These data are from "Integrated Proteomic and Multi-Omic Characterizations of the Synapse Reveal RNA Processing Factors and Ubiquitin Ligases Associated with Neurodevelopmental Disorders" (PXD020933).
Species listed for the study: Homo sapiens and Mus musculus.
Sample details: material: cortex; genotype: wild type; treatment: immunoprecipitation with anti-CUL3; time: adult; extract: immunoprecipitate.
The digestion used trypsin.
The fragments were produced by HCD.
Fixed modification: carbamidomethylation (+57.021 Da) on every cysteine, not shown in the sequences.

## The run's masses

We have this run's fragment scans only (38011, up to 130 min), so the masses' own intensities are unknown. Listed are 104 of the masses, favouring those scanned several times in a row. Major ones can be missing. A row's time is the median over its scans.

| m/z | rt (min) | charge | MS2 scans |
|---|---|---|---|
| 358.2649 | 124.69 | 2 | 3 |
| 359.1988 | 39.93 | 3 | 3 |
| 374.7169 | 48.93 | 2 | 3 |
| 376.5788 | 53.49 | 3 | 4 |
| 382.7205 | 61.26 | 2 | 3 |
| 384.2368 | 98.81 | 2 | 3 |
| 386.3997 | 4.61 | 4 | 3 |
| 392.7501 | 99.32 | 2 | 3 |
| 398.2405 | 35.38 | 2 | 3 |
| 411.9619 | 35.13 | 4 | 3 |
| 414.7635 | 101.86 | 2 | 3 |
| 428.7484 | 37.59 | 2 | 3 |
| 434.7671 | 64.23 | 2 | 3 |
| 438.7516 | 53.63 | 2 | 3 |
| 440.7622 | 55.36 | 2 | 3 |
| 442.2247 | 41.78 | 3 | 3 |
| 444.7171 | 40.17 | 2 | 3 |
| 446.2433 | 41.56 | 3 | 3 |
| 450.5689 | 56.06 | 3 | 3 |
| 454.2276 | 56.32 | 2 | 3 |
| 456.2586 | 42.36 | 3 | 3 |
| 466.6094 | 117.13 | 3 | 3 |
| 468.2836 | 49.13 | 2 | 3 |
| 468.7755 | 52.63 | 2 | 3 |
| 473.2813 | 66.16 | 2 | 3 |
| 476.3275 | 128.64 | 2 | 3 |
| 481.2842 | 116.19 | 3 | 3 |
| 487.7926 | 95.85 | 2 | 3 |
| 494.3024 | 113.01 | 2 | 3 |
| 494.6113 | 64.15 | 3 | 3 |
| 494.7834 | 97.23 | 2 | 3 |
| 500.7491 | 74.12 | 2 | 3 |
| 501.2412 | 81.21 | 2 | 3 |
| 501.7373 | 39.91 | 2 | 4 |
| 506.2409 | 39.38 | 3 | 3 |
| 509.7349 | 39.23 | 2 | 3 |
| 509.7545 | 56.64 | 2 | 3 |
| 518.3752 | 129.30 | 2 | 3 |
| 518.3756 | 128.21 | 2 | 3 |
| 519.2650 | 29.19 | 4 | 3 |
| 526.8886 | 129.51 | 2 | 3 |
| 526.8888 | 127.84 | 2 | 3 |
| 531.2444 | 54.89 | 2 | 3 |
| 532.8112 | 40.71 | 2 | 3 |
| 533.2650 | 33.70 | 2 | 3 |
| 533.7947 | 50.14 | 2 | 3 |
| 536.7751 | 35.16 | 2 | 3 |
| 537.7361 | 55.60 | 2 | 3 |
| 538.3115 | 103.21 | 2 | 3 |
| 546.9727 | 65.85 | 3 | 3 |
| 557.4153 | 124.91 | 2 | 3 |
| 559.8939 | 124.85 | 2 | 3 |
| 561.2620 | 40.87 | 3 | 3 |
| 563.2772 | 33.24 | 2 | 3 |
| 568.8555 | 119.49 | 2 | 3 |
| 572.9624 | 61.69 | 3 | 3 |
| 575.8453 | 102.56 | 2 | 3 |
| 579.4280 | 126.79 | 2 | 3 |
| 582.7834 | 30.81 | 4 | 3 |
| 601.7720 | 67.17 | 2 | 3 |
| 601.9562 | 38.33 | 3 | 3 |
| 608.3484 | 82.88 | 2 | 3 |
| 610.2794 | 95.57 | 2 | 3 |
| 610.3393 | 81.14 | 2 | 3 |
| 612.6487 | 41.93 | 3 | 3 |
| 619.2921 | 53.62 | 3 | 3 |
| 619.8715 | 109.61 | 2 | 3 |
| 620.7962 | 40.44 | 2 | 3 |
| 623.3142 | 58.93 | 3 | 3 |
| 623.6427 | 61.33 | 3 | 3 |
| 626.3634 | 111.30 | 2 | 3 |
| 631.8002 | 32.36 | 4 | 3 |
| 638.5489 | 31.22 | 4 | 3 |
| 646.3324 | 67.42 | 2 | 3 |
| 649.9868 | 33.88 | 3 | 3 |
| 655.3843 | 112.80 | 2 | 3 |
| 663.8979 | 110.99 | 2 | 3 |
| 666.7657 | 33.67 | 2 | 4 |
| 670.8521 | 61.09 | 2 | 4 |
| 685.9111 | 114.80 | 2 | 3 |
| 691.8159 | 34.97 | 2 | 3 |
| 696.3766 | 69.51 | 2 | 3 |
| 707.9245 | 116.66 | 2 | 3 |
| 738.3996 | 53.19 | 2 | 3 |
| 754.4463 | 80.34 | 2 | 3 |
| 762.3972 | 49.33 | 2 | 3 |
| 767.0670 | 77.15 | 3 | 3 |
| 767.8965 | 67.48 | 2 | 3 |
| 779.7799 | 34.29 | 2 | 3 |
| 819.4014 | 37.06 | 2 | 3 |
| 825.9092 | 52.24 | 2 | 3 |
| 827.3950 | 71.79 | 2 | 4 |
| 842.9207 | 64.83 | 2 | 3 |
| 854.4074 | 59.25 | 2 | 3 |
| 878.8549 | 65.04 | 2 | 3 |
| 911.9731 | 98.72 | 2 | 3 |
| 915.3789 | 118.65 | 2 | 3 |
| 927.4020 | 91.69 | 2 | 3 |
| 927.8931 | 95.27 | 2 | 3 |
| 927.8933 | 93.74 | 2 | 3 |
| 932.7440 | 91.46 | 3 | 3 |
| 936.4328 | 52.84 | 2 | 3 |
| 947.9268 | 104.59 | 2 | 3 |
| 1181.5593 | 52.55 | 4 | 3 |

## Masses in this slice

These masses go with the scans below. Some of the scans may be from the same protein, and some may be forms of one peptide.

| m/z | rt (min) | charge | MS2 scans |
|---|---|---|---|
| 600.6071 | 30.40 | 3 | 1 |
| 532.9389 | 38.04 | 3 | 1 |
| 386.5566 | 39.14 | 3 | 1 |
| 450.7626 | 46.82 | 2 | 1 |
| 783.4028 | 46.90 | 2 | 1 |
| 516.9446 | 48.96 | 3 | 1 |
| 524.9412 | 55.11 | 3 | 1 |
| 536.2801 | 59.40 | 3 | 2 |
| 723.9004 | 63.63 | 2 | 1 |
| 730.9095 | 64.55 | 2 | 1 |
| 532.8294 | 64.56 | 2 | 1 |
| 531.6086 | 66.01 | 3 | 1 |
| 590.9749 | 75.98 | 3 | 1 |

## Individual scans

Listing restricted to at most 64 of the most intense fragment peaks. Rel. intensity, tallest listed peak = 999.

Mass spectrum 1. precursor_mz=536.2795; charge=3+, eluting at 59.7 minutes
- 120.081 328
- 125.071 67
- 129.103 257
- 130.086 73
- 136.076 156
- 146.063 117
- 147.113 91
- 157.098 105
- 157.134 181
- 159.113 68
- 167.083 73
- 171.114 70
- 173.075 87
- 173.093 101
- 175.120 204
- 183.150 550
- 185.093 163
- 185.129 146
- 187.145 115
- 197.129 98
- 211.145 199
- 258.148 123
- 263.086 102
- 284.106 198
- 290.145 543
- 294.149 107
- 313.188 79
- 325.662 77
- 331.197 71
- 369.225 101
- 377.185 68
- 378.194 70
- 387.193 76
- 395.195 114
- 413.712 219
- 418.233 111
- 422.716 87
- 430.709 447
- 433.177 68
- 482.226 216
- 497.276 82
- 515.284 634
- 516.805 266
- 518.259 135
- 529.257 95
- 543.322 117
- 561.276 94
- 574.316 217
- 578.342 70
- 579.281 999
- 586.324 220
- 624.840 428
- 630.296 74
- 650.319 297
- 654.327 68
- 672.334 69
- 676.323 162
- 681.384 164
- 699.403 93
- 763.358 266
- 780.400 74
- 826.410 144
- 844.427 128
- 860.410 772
Peak labels:
* 129.103 = y1-H2O
* 130.086 = y1-NH3
* 146.063 = a1
* 147.113 = y1
* 258.148 = y5-CH4SO++
* 284.106 = b2-H2O
* 290.145 = y5++
* 294.149 = y2
* 325.662 = y6++
* 331.197 = y3-CH4SO
* 377.185 = y3-H2O
* 378.194 = b6-H2O++
* 387.193 = b6++
* 395.195 = y3
* 413.712 = b7-H2O++
* 418.233 = y4-CH4SO
* 422.716 = b7++
* 433.177 = PSTM(+15.99) internal
* 482.226 = y4
* 515.284 = y5-CH4SO
* 561.276 = y5-H2O
* 579.281 = y5
* 586.324 = y6-CH4SO
* 650.319 = y6
* 654.327 = b5-H2O
* 672.334 = b5
* 699.403 = y7-CH4SO
* 826.410 = b7-H2O
* 844.427 = b7
Candidate: (+42.01)-MQKEITALAPSTM(+15.99)K, 80%
From: Actin, cytoplasmic 1 (Actb, P60710) (or a close relative), if the peptide is right

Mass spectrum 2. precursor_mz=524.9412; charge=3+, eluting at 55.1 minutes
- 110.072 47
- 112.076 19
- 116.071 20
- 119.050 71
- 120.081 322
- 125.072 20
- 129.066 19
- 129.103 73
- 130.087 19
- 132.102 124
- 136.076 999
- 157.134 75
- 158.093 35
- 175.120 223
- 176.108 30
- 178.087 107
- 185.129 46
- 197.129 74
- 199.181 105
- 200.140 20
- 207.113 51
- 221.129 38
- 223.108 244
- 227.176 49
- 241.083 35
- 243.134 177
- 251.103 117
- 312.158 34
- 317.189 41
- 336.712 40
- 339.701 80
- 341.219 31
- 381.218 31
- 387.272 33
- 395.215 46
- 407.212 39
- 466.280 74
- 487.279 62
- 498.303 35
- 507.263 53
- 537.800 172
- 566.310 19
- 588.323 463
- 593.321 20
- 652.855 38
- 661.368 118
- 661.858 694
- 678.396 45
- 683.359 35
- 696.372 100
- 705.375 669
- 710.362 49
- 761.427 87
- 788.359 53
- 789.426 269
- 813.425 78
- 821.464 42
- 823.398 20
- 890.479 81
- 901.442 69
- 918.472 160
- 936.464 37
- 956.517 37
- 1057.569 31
Peak labels:
* 120.081 = immonium F
* 136.076 = immonium Y
* 158.093 = y1-NH3
* 175.120 = y1
* 223.108 = a2
* 243.134 = EI internal
* 251.103 = b2
* 336.712 = y5++
* 387.272 = y3
* 487.279 = y8++
* 498.303 = y4-H2O
* 537.800 = y9++
* 588.323 = y10++
* 652.855 = y11-H2O++
* 661.858 = y11++
* 696.372 = y12-H2O++
* 705.375 = y12++
* 956.517 = y8-NH3
* 1057.569 = y9-NH3
Candidate: YSFTTTAEREIVR, 99%
From: Actin, cytoplasmic 1 (Actb, P60710) (or a close relative)

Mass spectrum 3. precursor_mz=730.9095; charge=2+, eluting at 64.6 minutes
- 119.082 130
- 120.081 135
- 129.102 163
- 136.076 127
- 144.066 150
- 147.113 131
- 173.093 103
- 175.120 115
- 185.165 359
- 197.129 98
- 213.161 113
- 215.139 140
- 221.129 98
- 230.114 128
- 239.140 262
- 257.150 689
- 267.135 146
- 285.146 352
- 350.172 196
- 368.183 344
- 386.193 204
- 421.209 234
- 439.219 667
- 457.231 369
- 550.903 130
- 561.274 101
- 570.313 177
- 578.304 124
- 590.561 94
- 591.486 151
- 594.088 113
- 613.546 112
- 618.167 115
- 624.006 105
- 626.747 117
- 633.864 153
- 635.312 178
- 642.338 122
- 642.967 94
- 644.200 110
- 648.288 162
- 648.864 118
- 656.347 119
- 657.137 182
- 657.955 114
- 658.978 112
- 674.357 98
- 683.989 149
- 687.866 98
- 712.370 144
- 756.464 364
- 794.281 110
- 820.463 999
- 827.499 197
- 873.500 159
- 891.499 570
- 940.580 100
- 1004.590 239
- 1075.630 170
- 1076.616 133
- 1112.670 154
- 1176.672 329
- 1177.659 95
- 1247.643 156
Peak labels:
* 129.102 = y1-H2O
* 144.066 = a1
* 147.113 = y1
* 173.093 = TA internal
* 197.129 = IT-H2O internal
* 215.139 = IT internal
* 257.150 = a2
* 267.135 = b2-H2O
* 285.146 = b2
* 368.183 = b3-H2O
* 386.193 = b3
* 439.219 = b4-H2O
* 457.231 = b4
* 561.274 = PSTM(+15.99)K internal
* 570.313 = b5
* 674.357 = PSTM(+15.99)KI internal
* 756.464 = y7-CH4SO
* 820.463 = y7
* 827.499 = y8-CH4SO
* 891.499 = y8
* 940.580 = y9-CH4SO
* 1004.590 = y9
* 1075.630 = y10
* 1112.670 = y11-CH4SO
* 1176.672 = y11
Candidate: (+42.01)-EITALAPSTM(+15.99)KIK, 75%; alternatively (+42.01)-EITALAP(+15.99)STMKIK, 5%
From: Actin, cytoplasmic 1 (Actb, P60710) (or a close relative)

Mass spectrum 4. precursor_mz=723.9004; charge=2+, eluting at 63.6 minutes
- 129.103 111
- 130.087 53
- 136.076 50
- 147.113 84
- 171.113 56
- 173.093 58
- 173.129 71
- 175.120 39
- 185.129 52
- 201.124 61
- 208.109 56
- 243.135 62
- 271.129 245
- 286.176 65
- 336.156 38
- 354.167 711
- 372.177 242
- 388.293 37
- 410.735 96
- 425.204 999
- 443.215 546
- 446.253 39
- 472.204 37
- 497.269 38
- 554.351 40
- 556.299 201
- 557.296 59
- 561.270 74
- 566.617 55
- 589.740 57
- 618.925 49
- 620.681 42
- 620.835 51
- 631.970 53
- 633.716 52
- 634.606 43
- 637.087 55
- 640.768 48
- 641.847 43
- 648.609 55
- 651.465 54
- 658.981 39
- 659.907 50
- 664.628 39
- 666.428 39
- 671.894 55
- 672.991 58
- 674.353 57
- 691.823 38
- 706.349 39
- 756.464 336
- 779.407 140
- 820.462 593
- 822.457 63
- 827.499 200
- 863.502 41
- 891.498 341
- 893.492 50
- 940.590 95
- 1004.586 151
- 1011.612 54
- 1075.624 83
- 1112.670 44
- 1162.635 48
Peak labels:
* 129.103 = y1-H2O
* 130.087 = y1-NH3
* 147.113 = y1
* 173.093 = TA internal
* 185.129 = AL internal
* 243.135 = a2
* 271.129 = b2
* 286.176 = ITA internal
* 354.167 = b3-H2O
* 372.177 = b3
* 388.293 = y3
* 410.735 = y7++
* 425.204 = b4-H2O
* 443.215 = b4
* 446.253 = y8++
* 556.299 = b5
* 561.270 = PSTM(+15.99)K internal
* 641.847 = b12-H2O++
* 674.353 = PSTM(+15.99)KI internal
* 756.464 = y7-CH4SO
* 820.462 = y7
* 827.499 = y8-CH4SO
* 891.498 = y8
* 940.590 = y9-CH4SO
* 1004.586 = y9
* 1075.624 = y10
* 1112.670 = y11-CH4SO
Candidate: (+27.99)-EITALAPSTM(+15.99)KIK, 85%; alternatively (+27.99)-EITALAP(+15.99)STMKIK, 5%
From: Actin, cytoplasmic 1 (Actb, P60710) (or a close relative)

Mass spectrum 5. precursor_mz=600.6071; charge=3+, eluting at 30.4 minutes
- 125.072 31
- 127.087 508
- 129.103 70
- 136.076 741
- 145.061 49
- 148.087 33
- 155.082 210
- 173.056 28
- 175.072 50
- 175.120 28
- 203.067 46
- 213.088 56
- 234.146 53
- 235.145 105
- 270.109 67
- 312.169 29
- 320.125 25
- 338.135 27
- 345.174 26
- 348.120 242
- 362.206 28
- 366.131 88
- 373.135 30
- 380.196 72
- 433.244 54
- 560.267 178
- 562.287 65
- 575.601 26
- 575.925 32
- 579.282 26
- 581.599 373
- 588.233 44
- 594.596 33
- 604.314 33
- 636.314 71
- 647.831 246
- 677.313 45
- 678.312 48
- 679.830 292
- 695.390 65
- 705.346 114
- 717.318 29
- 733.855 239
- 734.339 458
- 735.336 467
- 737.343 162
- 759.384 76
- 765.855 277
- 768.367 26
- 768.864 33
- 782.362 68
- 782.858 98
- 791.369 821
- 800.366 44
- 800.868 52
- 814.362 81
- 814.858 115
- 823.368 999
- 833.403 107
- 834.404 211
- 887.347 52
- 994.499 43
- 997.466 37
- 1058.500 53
Peak labels:
* 129.103 = a2
* 136.076 = immonium Y
* 234.146 = y2
* 345.174 = y3-NH3
* 362.206 = y3
* 433.244 = y4
* 562.287 = y5
* 677.313 = y6
* 717.318 = b7
* 734.339 = y7
* 833.403 = y8
Candidate: VGMGQ(+0.98)KDSYVGDEAQSK, 65%; alternatively VGMGQKDSYVGDEAQSK with an M+1 precursor, 10%
From: Actin, cytoplasmic 1 (Actb, P60710) (or a close relative), if the peptide is right

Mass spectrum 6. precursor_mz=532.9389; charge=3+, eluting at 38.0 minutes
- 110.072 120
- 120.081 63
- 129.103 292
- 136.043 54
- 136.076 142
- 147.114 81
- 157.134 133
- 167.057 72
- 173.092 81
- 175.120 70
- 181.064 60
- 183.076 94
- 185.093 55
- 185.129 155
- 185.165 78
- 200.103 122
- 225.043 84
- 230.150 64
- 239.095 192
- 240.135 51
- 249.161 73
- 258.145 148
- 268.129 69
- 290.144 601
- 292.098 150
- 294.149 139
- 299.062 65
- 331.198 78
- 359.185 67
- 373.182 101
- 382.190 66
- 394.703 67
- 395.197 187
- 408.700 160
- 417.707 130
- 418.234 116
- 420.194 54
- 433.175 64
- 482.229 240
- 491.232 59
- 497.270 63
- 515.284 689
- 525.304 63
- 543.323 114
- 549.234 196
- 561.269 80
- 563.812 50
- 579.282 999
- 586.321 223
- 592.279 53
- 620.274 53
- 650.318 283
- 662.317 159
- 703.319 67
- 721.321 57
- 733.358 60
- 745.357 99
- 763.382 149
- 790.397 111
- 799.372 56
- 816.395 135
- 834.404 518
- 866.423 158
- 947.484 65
Peak labels:
* 129.103 = y1-H2O
* 136.043 = a1
* 147.114 = y1
* 157.134 = AL-CO internal
* 173.092 = TA internal
* 185.093 = PS internal
* 185.129 = AL internal
* 230.150 = y2-CH4SO
* 258.145 = y5-CH4SO++
* 290.144 = y5++
* 292.098 = b2
* 294.149 = y2
* 331.198 = y3-CH4SO
* 373.182 = b6-H2O++
* 382.190 = b6++
* 395.197 = y3
* 408.700 = b7-H2O++
* 417.707 = b7++
* 420.194 = b3
* 433.175 = PSTM(+15.99) internal
* 482.229 = y4
* 515.284 = y5-CH4SO
* 549.234 = b4
* 561.269 = y5-H2O
* 579.282 = y5
* 586.321 = y6-CH4SO
* 650.318 = y6
* 662.317 = b5
* 745.357 = b6-H2O
* 816.395 = b7-H2O
* 834.404 = b7
* 947.484 = b8
Candidate: M(+31.99)QKEITALAPSTM(+15.99)K, 90%
From: Actin, cytoplasmic 1 (Actb, P60710) (or a close relative)

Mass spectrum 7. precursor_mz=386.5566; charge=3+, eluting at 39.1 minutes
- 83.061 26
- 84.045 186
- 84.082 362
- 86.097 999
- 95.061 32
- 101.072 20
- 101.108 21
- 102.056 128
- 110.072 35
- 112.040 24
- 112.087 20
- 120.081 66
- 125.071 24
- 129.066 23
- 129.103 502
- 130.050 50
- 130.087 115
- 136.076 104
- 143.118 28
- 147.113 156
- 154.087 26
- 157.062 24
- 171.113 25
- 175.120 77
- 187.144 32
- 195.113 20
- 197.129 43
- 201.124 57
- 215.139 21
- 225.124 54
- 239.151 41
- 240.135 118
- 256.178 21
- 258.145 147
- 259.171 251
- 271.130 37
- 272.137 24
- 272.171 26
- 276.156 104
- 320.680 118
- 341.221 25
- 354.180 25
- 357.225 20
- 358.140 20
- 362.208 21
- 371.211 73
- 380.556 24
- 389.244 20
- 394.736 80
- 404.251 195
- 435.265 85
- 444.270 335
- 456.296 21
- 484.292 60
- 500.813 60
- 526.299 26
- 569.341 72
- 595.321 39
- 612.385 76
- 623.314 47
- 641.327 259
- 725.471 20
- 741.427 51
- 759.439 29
Peak labels:
* 84.045 = immonium E-H2O
* 84.082 = immonium K-NH3
* 86.097 = immonium L/I
* 101.108 = immonium K
* 102.056 = immonium E
* 112.087 = immonium R-NH3
* 129.103 = y1-H2O
* 130.050 = a1
* 130.087 = y1-NH3
* 147.113 = y1
* 256.178 = VR internal
* 258.145 = y2-H2O
* 259.171 = y4++
* 271.130 = b2
* 272.137 = RD internal
* 276.156 = y2
* 380.556 = precursor-H2O+++
* 394.736 = y6++
* 404.251 = y3
* 435.265 = y7-H2O++
* 444.270 = y7++
* 484.292 = IVRD internal
* 500.813 = y8++
* 526.299 = b4
* 623.314 = b5-H2O
* 641.327 = b5
Candidate: (+27.99)-EIVRDIKEK, 90%
From: Actin, cytoplasmic 1 (Actb, P60710) (or a close relative)

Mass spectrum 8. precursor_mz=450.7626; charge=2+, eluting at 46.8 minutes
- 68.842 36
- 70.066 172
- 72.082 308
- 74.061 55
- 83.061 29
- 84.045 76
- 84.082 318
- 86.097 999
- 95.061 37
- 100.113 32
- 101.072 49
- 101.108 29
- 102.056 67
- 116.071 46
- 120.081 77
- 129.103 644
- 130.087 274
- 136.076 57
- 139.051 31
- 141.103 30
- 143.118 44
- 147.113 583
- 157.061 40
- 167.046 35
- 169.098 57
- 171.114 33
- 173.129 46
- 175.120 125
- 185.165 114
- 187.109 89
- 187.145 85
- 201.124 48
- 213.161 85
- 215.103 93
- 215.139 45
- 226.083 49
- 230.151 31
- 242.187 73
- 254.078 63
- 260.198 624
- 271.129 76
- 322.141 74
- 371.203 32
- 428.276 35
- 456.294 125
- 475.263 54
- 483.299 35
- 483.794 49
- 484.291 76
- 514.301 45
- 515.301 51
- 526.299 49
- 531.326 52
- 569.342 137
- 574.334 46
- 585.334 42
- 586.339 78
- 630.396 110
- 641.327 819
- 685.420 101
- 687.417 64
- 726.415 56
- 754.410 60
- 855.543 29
Against scan 7, this peptide measures about 257.14 Da lighter. The peaks in common include that scan's b2, b4, b5 and y1.
Peak labels:
* 72.082 = immonium V
* 84.045 = immonium E-H2O
* 84.082 = immonium K-NH3
* 86.097 = immonium L/I
* 101.108 = immonium K
* 102.056 = immonium E
* 129.103 = y1-H2O
* 130.087 = y1-NH3
* 147.113 = y1
* 185.165 = IV-CO internal
* 213.161 = IV internal
* 242.187 = y2-H2O
* 260.198 = y2
* 271.129 = b2
* 371.203 = VRD internal
* 484.291 = IVRD internal
* 514.301 = y4-NH3
* 526.299 = b4
* 531.326 = y4
* 630.396 = y5
* 641.327 = b5
* 726.415 = a6
* 754.410 = b6
Candidate: (+27.99)-EIVRDIK, 80%
From: Actin, cytoplasmic 1 (Actb, P60710) (or a close relative), if the peptide is right

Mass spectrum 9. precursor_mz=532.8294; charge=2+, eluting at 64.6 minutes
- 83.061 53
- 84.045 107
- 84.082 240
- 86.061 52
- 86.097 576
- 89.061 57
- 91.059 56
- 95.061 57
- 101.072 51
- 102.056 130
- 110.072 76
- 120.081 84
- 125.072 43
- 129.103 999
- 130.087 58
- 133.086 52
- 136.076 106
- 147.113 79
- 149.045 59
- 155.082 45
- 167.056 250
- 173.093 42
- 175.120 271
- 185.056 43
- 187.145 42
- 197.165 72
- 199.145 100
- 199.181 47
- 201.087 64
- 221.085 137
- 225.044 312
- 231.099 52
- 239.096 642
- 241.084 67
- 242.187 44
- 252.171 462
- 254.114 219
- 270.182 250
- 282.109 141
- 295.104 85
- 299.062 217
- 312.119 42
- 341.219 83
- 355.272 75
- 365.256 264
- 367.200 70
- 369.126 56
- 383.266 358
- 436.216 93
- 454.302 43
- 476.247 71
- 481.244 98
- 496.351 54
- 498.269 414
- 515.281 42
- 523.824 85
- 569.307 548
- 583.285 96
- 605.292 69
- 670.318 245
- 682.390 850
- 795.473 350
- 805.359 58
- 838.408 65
Peak labels:
* 84.045 = immonium E-H2O
* 84.082 = immonium K-NH3
* 86.097 = immonium L/I
* 102.056 = immonium E
* 175.120 = y1
* 242.187 = a2
* 252.171 = b2-H2O
* 270.182 = b2
* 355.272 = a3
* 365.256 = b3-H2O
* 383.266 = b3
* 481.244 = y4-NH3
* 496.351 = b4
* 498.269 = y4
* 523.824 = precursor-H2O++
* 569.307 = y5
* 682.390 = y6
* 795.473 = y7
Candidate: (+27.99)-IKIIAPPER, 80%; alternatively IK(+27.99)IIAPPER, 5%
From: Actin, cytoplasmic 1 (Actb, P60710) (or a close relative)

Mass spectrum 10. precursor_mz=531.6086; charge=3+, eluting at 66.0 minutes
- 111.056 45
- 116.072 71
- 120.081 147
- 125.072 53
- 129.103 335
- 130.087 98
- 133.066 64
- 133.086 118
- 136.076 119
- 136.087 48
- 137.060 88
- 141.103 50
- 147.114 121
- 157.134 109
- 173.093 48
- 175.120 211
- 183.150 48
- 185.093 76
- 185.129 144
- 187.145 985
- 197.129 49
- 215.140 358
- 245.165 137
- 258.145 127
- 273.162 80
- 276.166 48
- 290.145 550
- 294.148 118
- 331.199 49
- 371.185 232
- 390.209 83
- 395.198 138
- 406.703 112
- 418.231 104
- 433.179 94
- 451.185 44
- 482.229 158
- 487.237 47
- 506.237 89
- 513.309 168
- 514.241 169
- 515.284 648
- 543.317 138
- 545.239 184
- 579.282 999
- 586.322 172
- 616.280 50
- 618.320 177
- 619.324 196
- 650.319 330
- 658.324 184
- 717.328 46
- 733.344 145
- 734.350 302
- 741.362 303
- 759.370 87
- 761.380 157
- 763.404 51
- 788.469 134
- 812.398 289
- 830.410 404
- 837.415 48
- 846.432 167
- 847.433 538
Relative to scan 6, this peptide measures about 3.99 Da lighter. Shared peaks include scan 6's y1, y2, y3, y4, y5, y5++ and y6. Moved by the same mass: scan 6's b4 to 545.239, b5 to 658.324, b7 to 830.410.
Peak labels:
* 129.103 = y1-H2O
* 130.087 = y1-NH3
* 147.114 = y1
* 258.145 = y5-CH4SO++
* 290.145 = y5++
* 294.148 = y2
* 331.199 = y3-CH4SO
* 371.185 = b6-H2O++
* 395.198 = y3
* 406.703 = b7-H2O++
* 418.231 = y4-CH4SO
* 433.179 = PSTM(+15.99) internal
* 482.229 = y4
* 515.284 = y5-CH4SO
* 545.239 = b4
* 579.282 = y5
* 586.322 = y6-CH4SO
* 650.319 = y6
* 658.324 = b5
* 741.362 = b6-H2O
* 759.370 = b6
* 763.404 = y7
* 812.398 = b7-H2O
* 830.410 = b7
Candidate: (+27.99)-MQKEITALAPSTM(+15.99)K, 85%
From: Actin, cytoplasmic 1 (Actb, P60710) (or a close relative)

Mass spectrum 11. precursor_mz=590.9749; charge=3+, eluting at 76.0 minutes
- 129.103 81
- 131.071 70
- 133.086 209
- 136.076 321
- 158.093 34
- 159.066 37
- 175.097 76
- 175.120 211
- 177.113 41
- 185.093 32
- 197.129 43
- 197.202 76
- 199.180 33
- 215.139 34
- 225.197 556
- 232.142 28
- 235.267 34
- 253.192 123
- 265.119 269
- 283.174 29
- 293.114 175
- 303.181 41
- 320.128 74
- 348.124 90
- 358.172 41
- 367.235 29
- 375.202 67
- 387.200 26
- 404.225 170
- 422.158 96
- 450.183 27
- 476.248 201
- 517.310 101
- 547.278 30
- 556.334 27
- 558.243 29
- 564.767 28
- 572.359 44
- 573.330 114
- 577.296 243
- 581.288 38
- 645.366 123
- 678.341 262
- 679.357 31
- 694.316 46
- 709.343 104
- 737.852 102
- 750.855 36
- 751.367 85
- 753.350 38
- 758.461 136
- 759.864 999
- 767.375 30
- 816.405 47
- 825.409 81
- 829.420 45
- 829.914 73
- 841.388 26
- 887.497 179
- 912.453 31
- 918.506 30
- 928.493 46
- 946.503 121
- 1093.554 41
Peak labels:
* 136.076 = immonium Y
* 158.093 = y1-NH3
* 175.120 = y1
* 197.129 = LT-H2O internal
* 215.139 = LT internal
* 225.197 = a2
* 253.192 = b2
* 358.172 = y3-NH3
* 375.202 = y3
* 387.200 = TER internal
* 476.248 = y4
* 547.278 = b9++
* 558.243 = y10-NH3++
* 577.296 = y5
* 678.341 = y6
* 709.343 = y12++
* 750.855 = y13-H2O++
* 759.864 = y13++
* 816.405 = y14++
* 825.409 = y7
* 912.453 = y8
* 918.506 = a8
* 928.493 = b8-H2O
* 946.503 = b8
* 1093.554 = b9
Candidate: (+26.02)-ILTERGYSFTTTAER, 80%
From: Actin, cytoplasmic 1 (Actb, P60710) (or a close relative), if the peptide is right

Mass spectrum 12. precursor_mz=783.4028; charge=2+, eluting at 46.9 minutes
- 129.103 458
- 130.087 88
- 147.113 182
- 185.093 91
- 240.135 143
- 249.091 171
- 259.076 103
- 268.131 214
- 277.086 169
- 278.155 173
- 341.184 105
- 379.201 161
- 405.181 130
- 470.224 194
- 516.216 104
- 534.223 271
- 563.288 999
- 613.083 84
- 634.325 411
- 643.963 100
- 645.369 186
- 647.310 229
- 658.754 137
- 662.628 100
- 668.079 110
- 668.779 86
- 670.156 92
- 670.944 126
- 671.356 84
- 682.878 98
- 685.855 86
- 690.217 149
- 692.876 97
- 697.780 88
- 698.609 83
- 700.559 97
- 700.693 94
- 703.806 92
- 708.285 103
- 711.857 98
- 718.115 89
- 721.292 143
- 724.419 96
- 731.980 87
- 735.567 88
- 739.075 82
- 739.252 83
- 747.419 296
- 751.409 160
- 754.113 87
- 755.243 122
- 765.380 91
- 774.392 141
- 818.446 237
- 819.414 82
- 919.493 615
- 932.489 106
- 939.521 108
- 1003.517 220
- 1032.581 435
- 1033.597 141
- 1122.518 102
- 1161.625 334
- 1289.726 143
Peak labels:
* 129.103 = y1-H2O
* 130.087 = y1-NH3
* 147.113 = y1
* 185.093 = PS internal
* 249.091 = a2
* 259.076 = b2-H2O
* 277.086 = b2
* 278.155 = y2
* 341.184 = b3-CH4SO
* 379.201 = y3
* 405.181 = b3
* 470.224 = b4-CH4SO
* 516.216 = b4-H2O
* 534.223 = b4
* 563.288 = y5
* 634.325 = y6
* 645.369 = y12++
* 647.310 = b5
* 747.419 = y7
* 774.392 = precursor-H2O++
* 818.446 = y8
* 919.493 = y9
* 932.489 = b8
* 939.521 = b9-CH4SO
* 1003.517 = b9
* 1032.581 = y10
* 1161.625 = y11
* 1289.726 = y12
Candidate: M(+15.99)Q(+0.98)KEITALAPSTMK, 99%
From: Actin, cytoplasmic 1 (Actb, P60710) (or a close relative)

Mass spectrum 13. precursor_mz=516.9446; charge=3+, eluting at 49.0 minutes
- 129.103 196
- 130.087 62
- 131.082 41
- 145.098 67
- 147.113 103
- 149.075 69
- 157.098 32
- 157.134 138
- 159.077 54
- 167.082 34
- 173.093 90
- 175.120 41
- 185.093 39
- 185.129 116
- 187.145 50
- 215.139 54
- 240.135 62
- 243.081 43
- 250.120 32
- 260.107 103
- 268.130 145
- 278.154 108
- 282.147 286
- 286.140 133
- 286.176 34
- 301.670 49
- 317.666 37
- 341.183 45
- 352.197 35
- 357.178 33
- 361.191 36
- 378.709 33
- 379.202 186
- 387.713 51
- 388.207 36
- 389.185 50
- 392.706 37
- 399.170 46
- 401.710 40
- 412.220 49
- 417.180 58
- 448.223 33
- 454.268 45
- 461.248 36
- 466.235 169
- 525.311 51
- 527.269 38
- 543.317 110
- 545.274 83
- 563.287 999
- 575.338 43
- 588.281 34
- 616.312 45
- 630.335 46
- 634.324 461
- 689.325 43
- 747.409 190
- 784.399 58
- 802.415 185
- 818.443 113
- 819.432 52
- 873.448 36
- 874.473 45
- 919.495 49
Relative to scan 12, the neutral mass is about 16.98 Da lighter. Shared peaks include that scan's y1, y2, y3, y5, y6, y7, y8 and y9. Moved by the same mass: scan 12's b2 to 260.107, b5 to 630.335.
Peak labels:
* 129.103 = y1-H2O
* 130.087 = y1-NH3
* 145.098 = TA-CO internal
* 147.113 = y1
* 157.098 = PS-CO internal
* 157.134 = AL-CO internal
* 167.082 = PS-H2O internal
* 173.093 = TA internal
* 185.093 = PS internal
* 185.129 = AL internal
* 187.145 = IT-CO internal
* 215.139 = IT internal
* 243.081 = b2-NH3
* 250.120 = b4-H2O++
* 260.107 = b2
* 268.130 = PST-H2O internal
* 278.154 = y2
* 282.147 = y5++
* 286.140 = PST internal
* 286.176 = ITA internal
* 317.666 = y6++
* 357.178 = APST internal
* 361.191 = y3-H2O
* 379.202 = y3
* 392.706 = b7-H2O++
* 401.710 = b7++
* 417.180 = PSTM internal
* 448.223 = y4-H2O
* 466.235 = y4
* 545.274 = y5-H2O
* 563.287 = y5
* 616.312 = y6-H2O
* 630.335 = b5
* 634.324 = y6
* 747.409 = y7
* 784.399 = b7-H2O
* 802.415 = b7
* 818.443 = y8
* 919.495 = y9
Candidate: MQKEITALAPSTMK, 99%
From: Actin, cytoplasmic 1 (Actb, P60710) (or a close relative)

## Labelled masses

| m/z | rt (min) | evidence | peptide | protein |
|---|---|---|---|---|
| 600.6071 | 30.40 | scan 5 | VGMGQ(+0.98)KDSYVGDEAQSK (uncertain) | Actb (or a close relative), if the peptide is right |
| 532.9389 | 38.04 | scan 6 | M(+31.99)QKEITALAPSTM(+15.99)K | Actb (or a close relative) |
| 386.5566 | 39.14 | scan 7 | (+27.99)-EIVRDIKEK | Actb (or a close relative) |
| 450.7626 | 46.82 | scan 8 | (+27.99)-EIVRDIK (uncertain) | Actb (or a close relative), if the peptide is right |
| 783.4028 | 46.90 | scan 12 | M(+15.99)Q(+0.98)KEITALAPSTMK | Actb (or a close relative) |
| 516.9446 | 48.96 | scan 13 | MQKEITALAPSTMK | Actb (or a close relative) |
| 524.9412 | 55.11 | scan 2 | YSFTTTAEREIVR | Actb (or a close relative) |
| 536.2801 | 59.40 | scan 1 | (+42.01)-MQKEITALAPSTM(+15.99)K (uncertain) | Actb (or a close relative), if the peptide is right |
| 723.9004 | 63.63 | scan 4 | (+27.99)-EITALAPSTM(+15.99)KIK (site uncertain) | Actb (or a close relative) |
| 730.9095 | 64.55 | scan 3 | (+42.01)-EITALAPSTM(+15.99)KIK (site uncertain) | Actb (or a close relative) |
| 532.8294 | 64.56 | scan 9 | (+27.99)-IKIIAPPER (site uncertain) | Actb (or a close relative) |
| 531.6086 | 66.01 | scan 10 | (+27.99)-MQKEITALAPSTM(+15.99)K | Actb (or a close relative) |
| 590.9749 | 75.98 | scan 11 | (+26.02)-ILTERGYSFTTTAER (uncertain) | Actb (or a close relative), if the peptide is right |

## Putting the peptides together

- Scans 2, 3, 4, 6, 7, 9, 10, 12 and 13: 5 peptides of Actin, cytoplasmic 1 (Actb, P60710). These scans cover residues 198-215 and 313-335 of its 375 residues. Each could also come from a close relative. Scans 1, 5, 8 and 11 may belong here too.